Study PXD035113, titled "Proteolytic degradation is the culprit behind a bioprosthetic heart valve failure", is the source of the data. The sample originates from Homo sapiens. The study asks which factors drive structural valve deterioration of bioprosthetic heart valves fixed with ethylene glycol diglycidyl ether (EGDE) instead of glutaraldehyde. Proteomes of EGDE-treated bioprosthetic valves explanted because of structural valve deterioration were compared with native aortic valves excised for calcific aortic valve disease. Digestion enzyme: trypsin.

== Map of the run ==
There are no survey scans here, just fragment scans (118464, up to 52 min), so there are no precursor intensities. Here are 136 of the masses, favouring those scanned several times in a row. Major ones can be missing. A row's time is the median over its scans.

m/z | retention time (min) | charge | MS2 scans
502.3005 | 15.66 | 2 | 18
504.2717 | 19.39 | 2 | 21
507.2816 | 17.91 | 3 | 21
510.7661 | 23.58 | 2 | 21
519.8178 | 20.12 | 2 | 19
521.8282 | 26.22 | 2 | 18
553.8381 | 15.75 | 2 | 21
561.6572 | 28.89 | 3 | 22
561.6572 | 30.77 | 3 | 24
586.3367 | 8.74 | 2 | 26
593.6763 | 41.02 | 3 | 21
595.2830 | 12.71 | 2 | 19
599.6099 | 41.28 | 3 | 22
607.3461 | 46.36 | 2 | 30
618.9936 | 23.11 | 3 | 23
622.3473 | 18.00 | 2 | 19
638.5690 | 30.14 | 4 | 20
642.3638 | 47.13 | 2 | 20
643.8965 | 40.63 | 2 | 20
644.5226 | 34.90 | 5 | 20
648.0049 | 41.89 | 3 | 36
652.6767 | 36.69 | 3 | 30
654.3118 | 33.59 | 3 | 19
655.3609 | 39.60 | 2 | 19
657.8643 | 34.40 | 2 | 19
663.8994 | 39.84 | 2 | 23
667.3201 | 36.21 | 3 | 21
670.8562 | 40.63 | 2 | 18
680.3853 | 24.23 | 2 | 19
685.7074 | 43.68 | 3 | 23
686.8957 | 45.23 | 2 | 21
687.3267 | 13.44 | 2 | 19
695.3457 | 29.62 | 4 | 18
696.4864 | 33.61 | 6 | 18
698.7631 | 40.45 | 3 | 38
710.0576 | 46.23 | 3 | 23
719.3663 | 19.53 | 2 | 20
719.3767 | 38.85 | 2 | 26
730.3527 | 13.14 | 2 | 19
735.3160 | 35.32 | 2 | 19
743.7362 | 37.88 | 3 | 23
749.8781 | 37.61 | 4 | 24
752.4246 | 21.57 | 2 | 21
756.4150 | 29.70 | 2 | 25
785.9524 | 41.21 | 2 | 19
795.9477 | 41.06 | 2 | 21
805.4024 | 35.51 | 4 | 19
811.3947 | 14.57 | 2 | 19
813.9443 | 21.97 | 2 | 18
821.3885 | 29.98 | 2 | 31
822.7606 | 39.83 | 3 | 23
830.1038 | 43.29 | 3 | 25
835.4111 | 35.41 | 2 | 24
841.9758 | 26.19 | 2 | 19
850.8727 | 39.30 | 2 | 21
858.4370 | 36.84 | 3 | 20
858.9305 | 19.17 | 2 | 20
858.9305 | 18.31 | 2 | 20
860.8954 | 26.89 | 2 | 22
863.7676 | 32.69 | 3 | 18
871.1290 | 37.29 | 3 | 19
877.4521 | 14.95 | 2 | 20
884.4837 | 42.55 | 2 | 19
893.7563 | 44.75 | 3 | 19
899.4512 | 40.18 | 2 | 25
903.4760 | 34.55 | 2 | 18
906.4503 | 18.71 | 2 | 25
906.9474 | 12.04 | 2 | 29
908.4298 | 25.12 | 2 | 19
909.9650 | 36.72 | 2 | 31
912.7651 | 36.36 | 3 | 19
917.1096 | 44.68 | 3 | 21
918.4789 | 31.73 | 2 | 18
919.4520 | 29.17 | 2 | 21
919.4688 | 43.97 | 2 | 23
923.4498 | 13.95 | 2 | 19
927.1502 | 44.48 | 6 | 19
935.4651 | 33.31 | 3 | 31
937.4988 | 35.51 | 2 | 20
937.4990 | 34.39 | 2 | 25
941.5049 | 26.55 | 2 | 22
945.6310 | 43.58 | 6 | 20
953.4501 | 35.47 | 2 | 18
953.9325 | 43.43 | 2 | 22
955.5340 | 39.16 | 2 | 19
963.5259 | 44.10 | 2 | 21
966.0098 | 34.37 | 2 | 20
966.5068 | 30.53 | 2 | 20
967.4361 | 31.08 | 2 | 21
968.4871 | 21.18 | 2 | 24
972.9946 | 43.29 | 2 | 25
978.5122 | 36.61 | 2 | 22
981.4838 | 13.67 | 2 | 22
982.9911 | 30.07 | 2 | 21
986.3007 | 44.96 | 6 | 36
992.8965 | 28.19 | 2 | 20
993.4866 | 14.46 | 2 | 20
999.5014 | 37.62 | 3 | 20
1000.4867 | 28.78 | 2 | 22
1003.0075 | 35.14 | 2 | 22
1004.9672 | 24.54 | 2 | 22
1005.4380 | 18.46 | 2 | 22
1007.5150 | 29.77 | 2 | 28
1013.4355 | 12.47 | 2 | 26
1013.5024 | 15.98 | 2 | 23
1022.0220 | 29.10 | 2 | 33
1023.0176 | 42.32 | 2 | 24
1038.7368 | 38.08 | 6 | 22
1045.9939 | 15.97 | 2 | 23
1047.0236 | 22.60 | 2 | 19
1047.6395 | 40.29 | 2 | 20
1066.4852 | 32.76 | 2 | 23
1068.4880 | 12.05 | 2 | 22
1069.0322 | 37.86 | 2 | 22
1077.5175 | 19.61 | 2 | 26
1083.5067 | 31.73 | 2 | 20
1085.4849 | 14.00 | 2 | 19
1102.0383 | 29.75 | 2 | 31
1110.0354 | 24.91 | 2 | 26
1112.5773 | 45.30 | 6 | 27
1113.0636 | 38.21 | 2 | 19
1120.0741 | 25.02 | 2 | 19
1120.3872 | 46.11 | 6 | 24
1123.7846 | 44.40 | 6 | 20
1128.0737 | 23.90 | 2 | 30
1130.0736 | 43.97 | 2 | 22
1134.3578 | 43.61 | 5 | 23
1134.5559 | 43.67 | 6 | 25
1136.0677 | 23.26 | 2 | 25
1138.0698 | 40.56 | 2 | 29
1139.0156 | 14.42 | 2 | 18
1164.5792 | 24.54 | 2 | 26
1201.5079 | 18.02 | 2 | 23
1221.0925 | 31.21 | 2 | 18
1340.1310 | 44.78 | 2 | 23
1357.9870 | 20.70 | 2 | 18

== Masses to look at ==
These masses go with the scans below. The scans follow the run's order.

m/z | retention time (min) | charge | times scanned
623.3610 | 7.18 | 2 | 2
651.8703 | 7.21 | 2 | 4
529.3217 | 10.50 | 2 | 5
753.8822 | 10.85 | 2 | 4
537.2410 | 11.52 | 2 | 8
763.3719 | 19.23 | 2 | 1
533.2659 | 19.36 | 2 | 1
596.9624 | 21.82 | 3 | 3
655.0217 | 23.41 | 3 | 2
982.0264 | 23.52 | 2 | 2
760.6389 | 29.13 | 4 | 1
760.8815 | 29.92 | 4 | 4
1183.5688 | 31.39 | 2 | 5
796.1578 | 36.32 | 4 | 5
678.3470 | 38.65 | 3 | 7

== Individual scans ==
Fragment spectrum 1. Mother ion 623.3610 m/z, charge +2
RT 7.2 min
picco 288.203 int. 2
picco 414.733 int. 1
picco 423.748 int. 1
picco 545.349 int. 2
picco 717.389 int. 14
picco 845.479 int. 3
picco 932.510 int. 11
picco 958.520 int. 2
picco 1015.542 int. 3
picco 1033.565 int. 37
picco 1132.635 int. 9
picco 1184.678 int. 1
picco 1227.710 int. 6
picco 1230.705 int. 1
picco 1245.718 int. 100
Fragment ions: 288.203: y(2) | 717.389: y(6) | 845.479: y(7) | 932.510: y(8) | 1033.565: y(9) | 1132.635: y(10) | 958.520: b(9) | 414.733: y(7)-NH3++ | 1015.542: y(9)-H2O | 1245.718: prec
First choice: LVTSKGDKELR, probability 99%

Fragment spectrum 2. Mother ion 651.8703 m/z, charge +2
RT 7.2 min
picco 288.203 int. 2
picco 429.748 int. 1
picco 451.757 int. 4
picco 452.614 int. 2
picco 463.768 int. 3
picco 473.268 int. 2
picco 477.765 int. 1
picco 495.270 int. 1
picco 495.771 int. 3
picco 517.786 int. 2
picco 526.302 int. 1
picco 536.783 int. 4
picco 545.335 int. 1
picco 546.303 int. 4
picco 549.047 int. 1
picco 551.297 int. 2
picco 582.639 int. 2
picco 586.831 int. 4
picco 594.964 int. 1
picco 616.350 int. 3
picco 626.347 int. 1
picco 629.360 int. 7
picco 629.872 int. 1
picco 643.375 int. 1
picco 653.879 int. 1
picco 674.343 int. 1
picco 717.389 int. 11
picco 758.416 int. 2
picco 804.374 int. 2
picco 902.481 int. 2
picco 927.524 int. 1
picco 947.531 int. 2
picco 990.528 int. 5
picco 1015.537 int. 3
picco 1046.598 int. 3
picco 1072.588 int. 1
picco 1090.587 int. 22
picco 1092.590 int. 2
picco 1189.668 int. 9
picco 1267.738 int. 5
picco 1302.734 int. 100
Against scan 1, the neutral mass is about 57.02 Da heavier. Shared peaks include that scan's y(2) and y(6). Shifted by that mass: scan 1's b(9) to 1015.537, y(9) to 1090.587, y(10) to 1189.668.
Fragment ions: 288.203: y(2) | 545.335: y(4) | 717.389: y(6) | 451.757: y(7)++ | 495.270: y(8)++ | 1090.587: y(9) | 1189.668: y(10) | 643.375: b(6) | 758.416: b(7) | 1015.537: b(9) | 1072.588: y(9)-H2O | 536.783: y(9)-H2O++ | 626.347: b(6)-NH3 | 1302.734: prec | 473.268: VTSK(+57.02) internal
First choice: LVTSK(+57.02)GDKELR, probability 75%

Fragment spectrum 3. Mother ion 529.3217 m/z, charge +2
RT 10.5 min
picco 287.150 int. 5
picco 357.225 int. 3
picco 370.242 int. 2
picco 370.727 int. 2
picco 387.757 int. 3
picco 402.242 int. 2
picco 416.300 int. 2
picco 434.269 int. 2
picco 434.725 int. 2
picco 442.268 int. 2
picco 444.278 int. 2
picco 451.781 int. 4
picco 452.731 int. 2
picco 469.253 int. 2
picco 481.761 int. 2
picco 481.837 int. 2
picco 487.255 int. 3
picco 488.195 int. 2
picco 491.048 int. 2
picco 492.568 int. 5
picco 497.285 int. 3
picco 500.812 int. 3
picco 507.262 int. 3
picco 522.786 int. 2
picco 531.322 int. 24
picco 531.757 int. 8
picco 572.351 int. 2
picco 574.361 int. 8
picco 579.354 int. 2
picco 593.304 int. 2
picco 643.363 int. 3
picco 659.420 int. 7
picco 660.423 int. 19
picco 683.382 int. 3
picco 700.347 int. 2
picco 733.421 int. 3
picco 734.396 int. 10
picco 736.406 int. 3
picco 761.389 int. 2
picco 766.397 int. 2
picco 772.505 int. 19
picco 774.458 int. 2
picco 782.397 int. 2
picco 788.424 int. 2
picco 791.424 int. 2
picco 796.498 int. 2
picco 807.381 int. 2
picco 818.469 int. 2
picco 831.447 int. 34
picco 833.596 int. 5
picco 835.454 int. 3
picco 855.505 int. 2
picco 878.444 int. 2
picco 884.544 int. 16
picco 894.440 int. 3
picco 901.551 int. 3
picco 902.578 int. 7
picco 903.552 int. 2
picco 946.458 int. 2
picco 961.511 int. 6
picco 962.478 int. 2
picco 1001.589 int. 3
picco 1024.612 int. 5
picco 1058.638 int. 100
Fragment ions: 416.300: y(3) | 531.322: y(4) | 659.420: y(5) | 772.505: y(6) | 901.551: y(7) | 500.812: y(8)++ | 442.268: b(8)++
First choice: GVELKDIKR, probability 99%

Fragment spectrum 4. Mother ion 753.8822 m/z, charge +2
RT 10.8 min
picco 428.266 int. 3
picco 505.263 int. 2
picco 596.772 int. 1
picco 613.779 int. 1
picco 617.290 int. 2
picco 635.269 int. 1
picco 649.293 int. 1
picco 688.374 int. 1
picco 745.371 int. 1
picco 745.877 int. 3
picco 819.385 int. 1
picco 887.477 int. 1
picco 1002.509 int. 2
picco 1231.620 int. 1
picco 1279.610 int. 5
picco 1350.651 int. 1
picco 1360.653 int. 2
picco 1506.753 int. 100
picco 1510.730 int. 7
Fragment ions: 505.263: y(4) | 819.385: y(7) | 1350.651: y(12) | 428.266: b(4) | 688.374: b(6) | 887.477: b(8) | 1002.509: b(9) | 1231.620: b(11) | 1360.653: b(12) | 745.371: prec-NH3++ | 1506.753: prec
First choice: RSLAPYAQDTQEK, probability 90%

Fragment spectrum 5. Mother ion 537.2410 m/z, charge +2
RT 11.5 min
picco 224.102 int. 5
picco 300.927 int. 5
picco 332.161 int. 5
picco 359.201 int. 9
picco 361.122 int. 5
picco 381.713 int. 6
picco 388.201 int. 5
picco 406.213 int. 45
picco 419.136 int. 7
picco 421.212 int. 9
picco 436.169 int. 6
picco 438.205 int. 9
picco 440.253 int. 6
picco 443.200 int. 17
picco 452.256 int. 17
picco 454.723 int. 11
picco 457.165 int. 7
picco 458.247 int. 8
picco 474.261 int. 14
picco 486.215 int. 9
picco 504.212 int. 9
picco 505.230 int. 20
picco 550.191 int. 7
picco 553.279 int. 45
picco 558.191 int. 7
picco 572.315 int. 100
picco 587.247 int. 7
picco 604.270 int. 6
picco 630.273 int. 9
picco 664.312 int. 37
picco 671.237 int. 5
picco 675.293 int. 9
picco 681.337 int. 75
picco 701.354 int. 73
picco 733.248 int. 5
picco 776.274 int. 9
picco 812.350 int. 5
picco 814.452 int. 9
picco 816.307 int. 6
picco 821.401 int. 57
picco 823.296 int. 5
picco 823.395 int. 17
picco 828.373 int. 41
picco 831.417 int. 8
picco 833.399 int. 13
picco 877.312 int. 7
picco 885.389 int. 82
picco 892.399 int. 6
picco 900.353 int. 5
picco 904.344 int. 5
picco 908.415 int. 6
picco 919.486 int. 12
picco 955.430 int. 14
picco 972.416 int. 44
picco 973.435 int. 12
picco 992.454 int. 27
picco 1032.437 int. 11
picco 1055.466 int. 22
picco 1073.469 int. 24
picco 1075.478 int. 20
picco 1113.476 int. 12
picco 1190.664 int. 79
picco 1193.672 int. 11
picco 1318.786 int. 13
Fragment ions: 406.213: y(3) | 553.279: y(4) | 681.337: y(5) | 828.373: y(6) | 885.389: y(7) | 443.200: y(7)++ | 972.416: y(8) | 388.201: y(3)-H2O | 664.312: y(5)-NH3 | 821.401: y(7)-CH4SO | 604.270: b(6)-CH4SO | 1073.469: prec
First choice: TSGM(+15.99)QFC(+57.02)VK, probability 99%

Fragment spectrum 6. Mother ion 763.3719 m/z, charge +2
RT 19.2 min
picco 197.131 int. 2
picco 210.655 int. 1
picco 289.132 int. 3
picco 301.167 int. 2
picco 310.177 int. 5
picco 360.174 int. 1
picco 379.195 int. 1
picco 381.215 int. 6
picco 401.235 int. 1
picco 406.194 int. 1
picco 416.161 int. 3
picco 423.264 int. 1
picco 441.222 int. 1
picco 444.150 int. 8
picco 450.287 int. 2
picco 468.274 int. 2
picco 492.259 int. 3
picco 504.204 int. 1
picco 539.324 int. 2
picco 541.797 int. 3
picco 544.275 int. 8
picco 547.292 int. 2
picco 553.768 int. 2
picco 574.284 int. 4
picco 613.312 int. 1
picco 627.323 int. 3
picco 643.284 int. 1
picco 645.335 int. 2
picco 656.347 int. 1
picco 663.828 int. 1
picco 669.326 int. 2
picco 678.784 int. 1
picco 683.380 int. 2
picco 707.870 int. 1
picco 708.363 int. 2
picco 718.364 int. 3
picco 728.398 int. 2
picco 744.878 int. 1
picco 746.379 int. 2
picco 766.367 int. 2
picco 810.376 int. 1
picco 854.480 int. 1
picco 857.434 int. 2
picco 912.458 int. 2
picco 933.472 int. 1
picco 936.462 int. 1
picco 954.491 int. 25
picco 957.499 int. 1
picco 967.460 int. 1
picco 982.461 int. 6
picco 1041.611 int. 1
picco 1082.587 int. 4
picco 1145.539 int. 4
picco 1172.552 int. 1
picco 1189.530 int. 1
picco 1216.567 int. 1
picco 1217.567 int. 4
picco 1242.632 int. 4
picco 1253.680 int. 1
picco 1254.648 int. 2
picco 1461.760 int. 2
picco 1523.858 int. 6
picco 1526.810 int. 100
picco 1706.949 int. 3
Fragment ions: 310.177: y(2) | 381.215: y(3) | 544.275: y(4) | 728.398: y(6) | 857.434: y(7) | 954.491: y(8) | 1082.587: y(9) | 541.797: y(9)++ | 1242.632: y(10) | 444.150: b(4) | 982.461: b(9) | 1145.539: b(10) | 1216.567: b(11) | 416.161: a(4) | 574.284: PEIAY internal
First choice: (-17.03)-QTAC(+57.02)KPEIAYAYK, probability 99%

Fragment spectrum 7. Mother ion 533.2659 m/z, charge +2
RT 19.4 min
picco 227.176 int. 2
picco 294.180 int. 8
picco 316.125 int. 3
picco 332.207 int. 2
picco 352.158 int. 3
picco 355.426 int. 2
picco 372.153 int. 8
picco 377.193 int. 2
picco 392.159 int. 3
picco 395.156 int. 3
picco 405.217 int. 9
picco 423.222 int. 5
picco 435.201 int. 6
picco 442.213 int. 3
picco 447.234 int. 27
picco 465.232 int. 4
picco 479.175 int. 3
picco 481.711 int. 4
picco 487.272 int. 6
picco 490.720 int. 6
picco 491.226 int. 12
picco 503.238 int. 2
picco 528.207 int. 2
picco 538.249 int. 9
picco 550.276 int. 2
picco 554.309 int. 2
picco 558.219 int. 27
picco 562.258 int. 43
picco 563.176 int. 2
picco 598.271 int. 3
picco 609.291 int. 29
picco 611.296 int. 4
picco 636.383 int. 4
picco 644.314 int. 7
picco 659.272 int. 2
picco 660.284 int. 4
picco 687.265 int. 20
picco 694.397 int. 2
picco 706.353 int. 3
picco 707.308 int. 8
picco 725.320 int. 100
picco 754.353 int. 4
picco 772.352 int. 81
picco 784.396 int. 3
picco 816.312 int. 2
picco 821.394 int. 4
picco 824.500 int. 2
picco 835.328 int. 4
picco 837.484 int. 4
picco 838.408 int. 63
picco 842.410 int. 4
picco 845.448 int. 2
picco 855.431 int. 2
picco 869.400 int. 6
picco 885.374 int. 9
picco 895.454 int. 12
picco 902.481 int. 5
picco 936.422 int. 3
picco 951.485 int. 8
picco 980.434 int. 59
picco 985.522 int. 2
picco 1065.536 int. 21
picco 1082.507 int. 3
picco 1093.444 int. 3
Fragment ions: 423.222: y(3) | 538.249: y(4) | 609.291: y(5) | 869.400: y(7) | 435.201: y(7)++ | 294.180: b(3) | 772.352: b(7) | 479.175: YADE internal
First choice: LT(-18.01)PYADEFK, probability 90%

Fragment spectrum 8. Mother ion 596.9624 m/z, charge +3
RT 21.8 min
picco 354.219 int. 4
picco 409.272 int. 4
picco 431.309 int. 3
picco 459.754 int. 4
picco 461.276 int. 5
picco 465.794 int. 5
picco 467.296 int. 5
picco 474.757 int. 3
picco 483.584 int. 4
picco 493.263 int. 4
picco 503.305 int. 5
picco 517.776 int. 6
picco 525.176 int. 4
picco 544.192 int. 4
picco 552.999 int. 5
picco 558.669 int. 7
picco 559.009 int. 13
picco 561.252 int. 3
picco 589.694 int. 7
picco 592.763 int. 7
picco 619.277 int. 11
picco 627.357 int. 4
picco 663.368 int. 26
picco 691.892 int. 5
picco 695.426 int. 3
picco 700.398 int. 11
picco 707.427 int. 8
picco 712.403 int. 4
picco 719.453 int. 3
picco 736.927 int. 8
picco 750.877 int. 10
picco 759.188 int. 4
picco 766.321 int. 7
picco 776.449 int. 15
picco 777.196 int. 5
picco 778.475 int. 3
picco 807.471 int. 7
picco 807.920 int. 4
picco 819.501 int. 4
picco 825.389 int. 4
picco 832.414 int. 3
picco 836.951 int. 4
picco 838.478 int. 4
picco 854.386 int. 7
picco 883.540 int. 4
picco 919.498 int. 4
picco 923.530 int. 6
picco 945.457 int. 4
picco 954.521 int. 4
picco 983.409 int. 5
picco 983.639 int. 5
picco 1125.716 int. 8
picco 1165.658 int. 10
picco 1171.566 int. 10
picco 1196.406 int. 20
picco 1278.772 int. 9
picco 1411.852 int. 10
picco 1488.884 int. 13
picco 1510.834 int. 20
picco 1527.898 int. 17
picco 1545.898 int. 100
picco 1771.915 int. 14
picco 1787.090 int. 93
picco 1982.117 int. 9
Fragment ions: 807.471: y(6) | 619.277: b(4) | 766.321: b(5) | 919.498: y(7)-NH3 | 459.754: y(7)-H2O++
First choice: M(+15.99)REWFSETFQK(+57.02)VK, probability 30%; else MREW(+15.99)FSETFQK(+57.02)VK, probability 5%
Localization is not certain.

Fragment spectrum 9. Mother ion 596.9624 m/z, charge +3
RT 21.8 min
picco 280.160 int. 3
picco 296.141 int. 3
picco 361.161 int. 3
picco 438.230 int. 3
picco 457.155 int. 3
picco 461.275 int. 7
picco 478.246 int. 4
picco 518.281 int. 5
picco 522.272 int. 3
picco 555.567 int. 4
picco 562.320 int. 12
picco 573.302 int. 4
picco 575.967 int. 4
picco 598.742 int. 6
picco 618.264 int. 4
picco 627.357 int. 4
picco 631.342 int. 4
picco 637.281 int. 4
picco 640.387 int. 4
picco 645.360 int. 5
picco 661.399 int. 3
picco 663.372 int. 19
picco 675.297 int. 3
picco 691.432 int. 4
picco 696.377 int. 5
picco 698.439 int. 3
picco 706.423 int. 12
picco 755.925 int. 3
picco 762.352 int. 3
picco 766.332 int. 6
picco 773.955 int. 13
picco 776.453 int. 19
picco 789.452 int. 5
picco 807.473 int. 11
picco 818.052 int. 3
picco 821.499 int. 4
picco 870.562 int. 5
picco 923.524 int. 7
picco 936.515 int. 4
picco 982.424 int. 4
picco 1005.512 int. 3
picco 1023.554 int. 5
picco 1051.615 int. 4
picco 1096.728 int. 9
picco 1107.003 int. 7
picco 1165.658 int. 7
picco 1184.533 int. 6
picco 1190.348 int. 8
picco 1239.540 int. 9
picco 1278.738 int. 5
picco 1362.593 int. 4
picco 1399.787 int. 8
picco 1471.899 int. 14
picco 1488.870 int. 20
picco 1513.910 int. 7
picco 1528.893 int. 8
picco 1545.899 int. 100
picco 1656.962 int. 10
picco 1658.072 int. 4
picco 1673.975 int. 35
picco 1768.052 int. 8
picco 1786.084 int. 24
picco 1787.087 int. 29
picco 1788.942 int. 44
Fragment ions: 706.423: y(5) | 807.473: y(6) | 936.515: y(7) | 1023.554: y(8) | 766.332: b(5) | 982.424: b(7) | 789.452: y(6)-H2O
First choice: M(+15.99)REWFSETFQK(+57.02)VK, probability 30%; else MREW(+15.99)FSETFQK(+57.02)VK, probability 5%
Localization is not certain.

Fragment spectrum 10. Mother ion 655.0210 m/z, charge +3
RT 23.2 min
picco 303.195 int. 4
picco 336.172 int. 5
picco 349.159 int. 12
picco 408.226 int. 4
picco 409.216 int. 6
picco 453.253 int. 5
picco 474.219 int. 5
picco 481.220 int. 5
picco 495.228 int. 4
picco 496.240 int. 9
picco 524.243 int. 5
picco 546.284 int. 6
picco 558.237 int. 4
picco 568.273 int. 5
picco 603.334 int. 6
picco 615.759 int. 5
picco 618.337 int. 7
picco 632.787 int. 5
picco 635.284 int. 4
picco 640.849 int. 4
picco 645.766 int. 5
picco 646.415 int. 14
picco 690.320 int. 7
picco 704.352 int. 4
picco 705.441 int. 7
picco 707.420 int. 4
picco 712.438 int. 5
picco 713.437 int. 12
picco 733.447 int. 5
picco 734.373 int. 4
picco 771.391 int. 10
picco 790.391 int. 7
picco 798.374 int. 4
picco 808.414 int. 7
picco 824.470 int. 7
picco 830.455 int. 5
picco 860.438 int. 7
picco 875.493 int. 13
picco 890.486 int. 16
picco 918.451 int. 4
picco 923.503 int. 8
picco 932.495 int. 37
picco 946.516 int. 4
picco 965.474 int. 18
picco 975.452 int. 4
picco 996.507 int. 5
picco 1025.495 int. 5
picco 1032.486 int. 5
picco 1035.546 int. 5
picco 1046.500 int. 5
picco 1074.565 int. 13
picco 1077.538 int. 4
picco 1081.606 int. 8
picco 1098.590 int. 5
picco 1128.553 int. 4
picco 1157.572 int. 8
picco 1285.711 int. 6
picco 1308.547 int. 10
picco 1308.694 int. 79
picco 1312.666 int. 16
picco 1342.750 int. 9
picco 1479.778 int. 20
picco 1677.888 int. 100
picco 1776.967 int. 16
Fragment ions: 646.415: y(6) | 1285.711: y(13) | 1479.778: y(14) | 1677.888: y(16) | 1776.967: y(17) | 932.495: y(18)++ | 1074.565: b(10) | 408.226: y(8)-NH3++ | 830.455: y(16)-H2O++ | 923.503: y(18)-H2O++ | 690.320: PTH(+57.02)PEA internal
First choice: VSVPTH(+57.02)PEAVGDASLTVVK, probability 25%; else VSVPTHPEAVGD(+57.02)ASLTVVK, probability 5%; else VSVPTHPE(+57.02)AVGDASLTVVK, probability 5%
Localization is not certain.

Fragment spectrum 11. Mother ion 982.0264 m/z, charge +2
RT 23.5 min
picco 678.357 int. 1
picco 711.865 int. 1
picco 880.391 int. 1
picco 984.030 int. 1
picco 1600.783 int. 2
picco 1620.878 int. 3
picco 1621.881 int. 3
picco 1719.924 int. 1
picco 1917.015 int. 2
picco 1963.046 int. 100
Fragment ions: 1620.878: y(16) | 1719.924: y(17) | 678.357: b(6) | 1600.783: b(16)-H2O | 1963.046: prec | 1621.881: y(16) M+1
First choice: (+57.02)-VSVPTHPEAVGDASLTVVK, probability 35%

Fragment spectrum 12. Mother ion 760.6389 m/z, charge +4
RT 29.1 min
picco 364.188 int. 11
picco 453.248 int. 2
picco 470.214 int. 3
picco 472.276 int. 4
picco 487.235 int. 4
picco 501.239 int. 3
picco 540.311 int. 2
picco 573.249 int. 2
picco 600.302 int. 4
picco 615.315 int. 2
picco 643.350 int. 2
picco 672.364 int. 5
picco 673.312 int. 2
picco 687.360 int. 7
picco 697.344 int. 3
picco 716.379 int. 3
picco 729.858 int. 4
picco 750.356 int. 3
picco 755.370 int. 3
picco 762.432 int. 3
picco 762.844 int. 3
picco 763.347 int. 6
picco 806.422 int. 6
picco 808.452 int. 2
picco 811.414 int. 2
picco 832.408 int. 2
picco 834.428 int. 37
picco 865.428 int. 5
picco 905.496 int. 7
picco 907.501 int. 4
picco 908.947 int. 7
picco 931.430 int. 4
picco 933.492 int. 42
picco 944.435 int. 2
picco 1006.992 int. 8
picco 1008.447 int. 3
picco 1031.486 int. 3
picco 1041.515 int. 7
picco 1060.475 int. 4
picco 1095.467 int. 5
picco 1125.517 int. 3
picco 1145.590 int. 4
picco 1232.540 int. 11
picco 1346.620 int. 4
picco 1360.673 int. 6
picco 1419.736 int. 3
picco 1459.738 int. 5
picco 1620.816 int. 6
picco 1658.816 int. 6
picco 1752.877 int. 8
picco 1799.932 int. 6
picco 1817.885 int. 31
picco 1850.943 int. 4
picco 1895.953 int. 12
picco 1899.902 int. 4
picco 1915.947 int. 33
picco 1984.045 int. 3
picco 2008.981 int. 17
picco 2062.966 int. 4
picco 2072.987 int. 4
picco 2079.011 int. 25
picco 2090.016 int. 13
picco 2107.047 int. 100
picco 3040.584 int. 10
Fragment ions: 832.408: y(7) | 1360.673: y(12) | 1620.816: y(14) | 1895.953: y(16) | 2107.047: y(18) | 687.360: b(7) | 834.428: b(8) | 933.492: b(9) | 1419.736: b(13) | 643.350: y(5)-H2O | 2090.016: y(18)-NH3 | 905.496: a(9)
First choice: YVRPGGGFVPNFQLFEKGDVNGEKEQK, probability 90%
Probably co-isolated: SLYVSATVILHSGSDM(+15.99)VQAER (3+), giving 364.188: b(3) | 1008.447: y(9) | 1232.540: y(11) | 1658.816: y(15) | 1915.947: y(18) | 2079.011: y(19)

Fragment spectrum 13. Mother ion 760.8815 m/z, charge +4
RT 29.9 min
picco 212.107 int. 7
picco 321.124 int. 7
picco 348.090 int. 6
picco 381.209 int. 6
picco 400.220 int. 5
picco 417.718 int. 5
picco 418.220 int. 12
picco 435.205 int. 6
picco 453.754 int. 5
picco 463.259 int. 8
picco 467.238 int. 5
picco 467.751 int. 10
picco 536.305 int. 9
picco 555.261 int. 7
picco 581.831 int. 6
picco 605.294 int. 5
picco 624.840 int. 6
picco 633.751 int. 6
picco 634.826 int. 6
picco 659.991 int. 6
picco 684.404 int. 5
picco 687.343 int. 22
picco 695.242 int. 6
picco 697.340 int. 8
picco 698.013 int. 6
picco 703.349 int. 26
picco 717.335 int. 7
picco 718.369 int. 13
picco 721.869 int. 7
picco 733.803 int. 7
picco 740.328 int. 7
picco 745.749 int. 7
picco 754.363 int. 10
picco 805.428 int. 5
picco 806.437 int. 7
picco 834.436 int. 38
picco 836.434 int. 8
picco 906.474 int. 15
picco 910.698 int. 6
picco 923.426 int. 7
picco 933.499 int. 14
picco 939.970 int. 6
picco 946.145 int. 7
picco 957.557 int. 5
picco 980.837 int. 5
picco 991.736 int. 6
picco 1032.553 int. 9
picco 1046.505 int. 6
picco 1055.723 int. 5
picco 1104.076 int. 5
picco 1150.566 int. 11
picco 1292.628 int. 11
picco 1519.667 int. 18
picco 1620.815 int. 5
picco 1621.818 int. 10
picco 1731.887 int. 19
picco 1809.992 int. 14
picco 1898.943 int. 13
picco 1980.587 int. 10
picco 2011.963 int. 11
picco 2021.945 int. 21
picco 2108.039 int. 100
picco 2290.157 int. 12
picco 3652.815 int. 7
Against scan 12, this peptide measures about 0.97 Da heavier. Recurring here: that scan's b(8), b(9) and y(14). Moved by the same mass: that scan's y(18) to 2108.039.
Fragment ions: 718.369: y(6) | 1046.505: y(9) | 754.363: y(13)++ | 1620.815: y(14) | 2108.039: y(18) | 703.349: y(18)+++ | 834.436: b(8) | 417.718: b(8)++ | 933.499: b(9) | 1292.628: b(12) | 1731.887: y(15)-NH3 | 939.970: y(16)-NH3++ | 400.220: KGDV internal
First choice: YVRPGGGFVPN(+0.98)FQLFEKGDVNGEKEQK, probability 80%; else YVRPGGGFVPNFQ(+0.98)LFEKGDVNGEKEQK, probability 5%
Localization is not certain.

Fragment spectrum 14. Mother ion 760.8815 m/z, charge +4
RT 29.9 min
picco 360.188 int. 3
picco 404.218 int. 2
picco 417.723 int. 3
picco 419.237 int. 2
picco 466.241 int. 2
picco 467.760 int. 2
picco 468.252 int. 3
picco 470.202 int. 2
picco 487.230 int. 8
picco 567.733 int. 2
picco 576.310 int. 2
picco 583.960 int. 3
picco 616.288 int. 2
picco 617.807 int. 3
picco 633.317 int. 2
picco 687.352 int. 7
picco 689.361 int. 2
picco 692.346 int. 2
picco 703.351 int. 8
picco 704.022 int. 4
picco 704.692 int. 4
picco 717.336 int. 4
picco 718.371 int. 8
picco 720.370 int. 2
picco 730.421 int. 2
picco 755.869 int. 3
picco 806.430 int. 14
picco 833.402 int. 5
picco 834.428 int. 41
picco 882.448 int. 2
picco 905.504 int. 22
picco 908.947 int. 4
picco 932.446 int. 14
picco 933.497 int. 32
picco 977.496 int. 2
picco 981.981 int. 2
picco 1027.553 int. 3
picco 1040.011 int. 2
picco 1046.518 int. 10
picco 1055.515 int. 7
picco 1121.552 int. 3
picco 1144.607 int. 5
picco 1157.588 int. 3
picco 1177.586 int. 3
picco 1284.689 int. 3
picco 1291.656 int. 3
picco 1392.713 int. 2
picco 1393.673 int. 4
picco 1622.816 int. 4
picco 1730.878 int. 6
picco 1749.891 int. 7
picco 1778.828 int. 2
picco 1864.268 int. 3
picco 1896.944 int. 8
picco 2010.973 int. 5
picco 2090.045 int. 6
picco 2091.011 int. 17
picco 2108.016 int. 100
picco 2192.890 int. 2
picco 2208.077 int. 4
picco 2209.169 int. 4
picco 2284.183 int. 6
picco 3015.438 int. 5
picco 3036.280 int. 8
Compared with scan 12, this peptide measures about 0.97 Da heavier. The peaks in common include that scan's b(7), b(8) and b(9). Moved by the same mass: that scan's y(16) to 1896.944, y(18) to 2108.016.
Fragment ions: 404.218: y(3) | 718.371: y(6) | 833.402: y(7) | 1749.891: y(15) | 583.960: y(15)+++ | 1896.944: y(16) | 2010.973: y(17) | 2108.016: y(18) | 703.351: y(18)+++ | 1177.586: y(20)++ | 419.237: b(3) | 687.352: b(7) | 834.428: b(8) | 417.723: b(8)++ | 933.497: b(9) | 1144.607: b(11) | 1291.656: b(12) | 2090.045: y(18)-H2O | 2091.011: b(19)-H2O | 1046.518: b(19)-NH3++ | 806.430: a(8) | 905.504: a(9) | 487.230: PNFQ internal
First choice: YVRPGGGFVPNFQLFEKGDVN(+0.98)GEKEQK, probability 65%; else YVRPGGGFVPNFQ(+0.98)LFEKGDVNGEKEQK, probability 20%
Localization is not certain.

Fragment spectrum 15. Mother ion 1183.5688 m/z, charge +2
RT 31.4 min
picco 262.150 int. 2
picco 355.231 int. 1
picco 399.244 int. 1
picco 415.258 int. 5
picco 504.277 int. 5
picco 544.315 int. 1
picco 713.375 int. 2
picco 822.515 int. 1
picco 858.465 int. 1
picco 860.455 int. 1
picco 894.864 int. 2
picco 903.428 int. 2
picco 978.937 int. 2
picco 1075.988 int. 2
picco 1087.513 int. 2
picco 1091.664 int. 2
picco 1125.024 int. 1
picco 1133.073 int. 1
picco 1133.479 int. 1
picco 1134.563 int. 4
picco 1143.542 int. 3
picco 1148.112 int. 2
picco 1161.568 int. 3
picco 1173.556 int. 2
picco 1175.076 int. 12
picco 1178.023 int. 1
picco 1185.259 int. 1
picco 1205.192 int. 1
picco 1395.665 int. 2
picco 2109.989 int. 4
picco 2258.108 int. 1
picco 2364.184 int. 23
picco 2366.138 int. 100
Fragment ions: 262.150: y(2) | 504.277: y(4) | 1087.513: b(11) | 713.375: b(8)-NH3 | 1175.076: prec-NH3++ | 2366.138: prec
First choice: AALAAFNAQNN(+0.98)GSNFQLEEISR, probability 35%; else AALAAFN(+0.98)AQNNGSNFQLEEISR, probability 5%
Localization is not certain.

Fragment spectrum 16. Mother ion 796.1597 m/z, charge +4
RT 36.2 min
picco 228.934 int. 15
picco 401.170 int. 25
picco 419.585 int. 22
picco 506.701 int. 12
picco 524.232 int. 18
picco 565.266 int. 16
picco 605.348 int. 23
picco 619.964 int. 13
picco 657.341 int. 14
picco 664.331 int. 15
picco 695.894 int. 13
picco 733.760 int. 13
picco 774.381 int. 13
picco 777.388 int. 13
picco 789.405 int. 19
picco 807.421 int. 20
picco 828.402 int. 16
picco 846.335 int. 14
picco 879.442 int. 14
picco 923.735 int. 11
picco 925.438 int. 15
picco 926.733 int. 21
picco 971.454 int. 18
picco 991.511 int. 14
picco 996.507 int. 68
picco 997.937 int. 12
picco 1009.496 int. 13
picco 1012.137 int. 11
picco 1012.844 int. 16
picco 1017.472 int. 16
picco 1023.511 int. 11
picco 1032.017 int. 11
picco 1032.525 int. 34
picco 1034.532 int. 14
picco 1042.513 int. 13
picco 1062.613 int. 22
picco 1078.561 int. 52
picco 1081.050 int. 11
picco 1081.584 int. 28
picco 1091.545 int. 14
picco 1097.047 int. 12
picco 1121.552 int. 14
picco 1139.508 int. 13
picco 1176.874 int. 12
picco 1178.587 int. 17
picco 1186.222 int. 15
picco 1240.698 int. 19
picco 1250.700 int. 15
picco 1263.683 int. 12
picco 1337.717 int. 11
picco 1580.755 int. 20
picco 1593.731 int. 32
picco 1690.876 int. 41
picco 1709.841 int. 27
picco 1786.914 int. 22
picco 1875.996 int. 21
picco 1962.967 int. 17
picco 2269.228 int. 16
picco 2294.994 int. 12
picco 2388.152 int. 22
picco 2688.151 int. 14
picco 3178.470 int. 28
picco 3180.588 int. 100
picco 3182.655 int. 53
Fragment ions: none made
First choice: no reliable match

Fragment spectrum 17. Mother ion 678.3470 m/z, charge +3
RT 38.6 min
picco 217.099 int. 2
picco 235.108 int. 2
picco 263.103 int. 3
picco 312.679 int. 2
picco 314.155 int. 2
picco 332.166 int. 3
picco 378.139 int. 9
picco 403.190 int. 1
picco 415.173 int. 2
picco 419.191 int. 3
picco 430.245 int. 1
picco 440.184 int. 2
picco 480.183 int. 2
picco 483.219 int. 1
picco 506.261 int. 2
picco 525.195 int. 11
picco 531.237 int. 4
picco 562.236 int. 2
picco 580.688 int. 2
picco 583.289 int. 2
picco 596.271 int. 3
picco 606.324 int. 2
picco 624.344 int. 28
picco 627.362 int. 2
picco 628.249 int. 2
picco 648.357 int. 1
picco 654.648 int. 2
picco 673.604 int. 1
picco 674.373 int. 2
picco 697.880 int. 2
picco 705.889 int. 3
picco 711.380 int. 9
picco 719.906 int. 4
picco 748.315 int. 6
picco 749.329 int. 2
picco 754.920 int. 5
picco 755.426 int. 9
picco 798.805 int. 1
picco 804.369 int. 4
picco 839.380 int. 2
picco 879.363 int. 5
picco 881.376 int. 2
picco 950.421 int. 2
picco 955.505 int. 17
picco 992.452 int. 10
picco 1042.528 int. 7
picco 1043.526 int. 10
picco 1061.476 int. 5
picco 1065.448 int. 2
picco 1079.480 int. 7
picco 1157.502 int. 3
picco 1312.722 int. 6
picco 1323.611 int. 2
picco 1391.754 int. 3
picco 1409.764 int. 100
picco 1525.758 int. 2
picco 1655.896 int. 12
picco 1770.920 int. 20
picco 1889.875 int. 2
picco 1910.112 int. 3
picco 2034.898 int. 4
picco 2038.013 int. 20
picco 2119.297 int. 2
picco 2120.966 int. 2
Fragment ions: 1312.722: y(10) | 1409.764: y(11) | 754.920: y(12)++ | 1655.896: y(13) | 1770.920: y(14) | 263.103: b(2) | 525.195: b(4) | 648.357: y(10)-NH3++ | 1391.754: y(11)-H2O | 235.108: a(2)
First choice: DFDFVPPVVRW(+15.99)LNEQR, probability 20%; else DFDFVPP(+15.99)VVRWLNEQR, probability 15%
Localization is not certain.

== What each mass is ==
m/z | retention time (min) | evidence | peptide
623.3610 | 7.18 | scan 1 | LVTSKGDKELR
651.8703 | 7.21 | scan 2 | LVTSK(+57.02)GDKELR (uncertain)
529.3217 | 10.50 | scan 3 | GVELKDIKR
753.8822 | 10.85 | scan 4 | RSLAPYAQDTQEK
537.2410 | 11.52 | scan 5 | TSGM(+15.99)QFC(+57.02)VK
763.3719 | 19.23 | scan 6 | (-17.03)-QTAC(+57.02)KPEIAYAYK
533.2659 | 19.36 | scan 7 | LT(-18.01)PYADEFK
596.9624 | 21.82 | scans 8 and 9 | M(+15.99)REWFSETFQK(+57.02)VK (only a guess)
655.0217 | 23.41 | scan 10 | VSVPTH(+57.02)PEAVGDASLTVVK (only a guess)
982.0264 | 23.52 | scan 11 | (+57.02)-VSVPTHPEAVGDASLTVVK (only a guess)
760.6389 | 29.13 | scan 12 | YVRPGGGFVPNFQLFEKGDVNGEKEQK
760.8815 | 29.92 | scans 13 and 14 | YVRPGGGFVPN(+0.98)FQLFEKGDVNGEKEQK (site uncertain)
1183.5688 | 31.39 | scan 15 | AALAAFNAQNN(+0.98)GSNFQLEEISR (only a guess)
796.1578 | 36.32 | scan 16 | unassigned
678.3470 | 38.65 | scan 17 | DFDFVPPVVRW(+15.99)LNEQR (only a guess)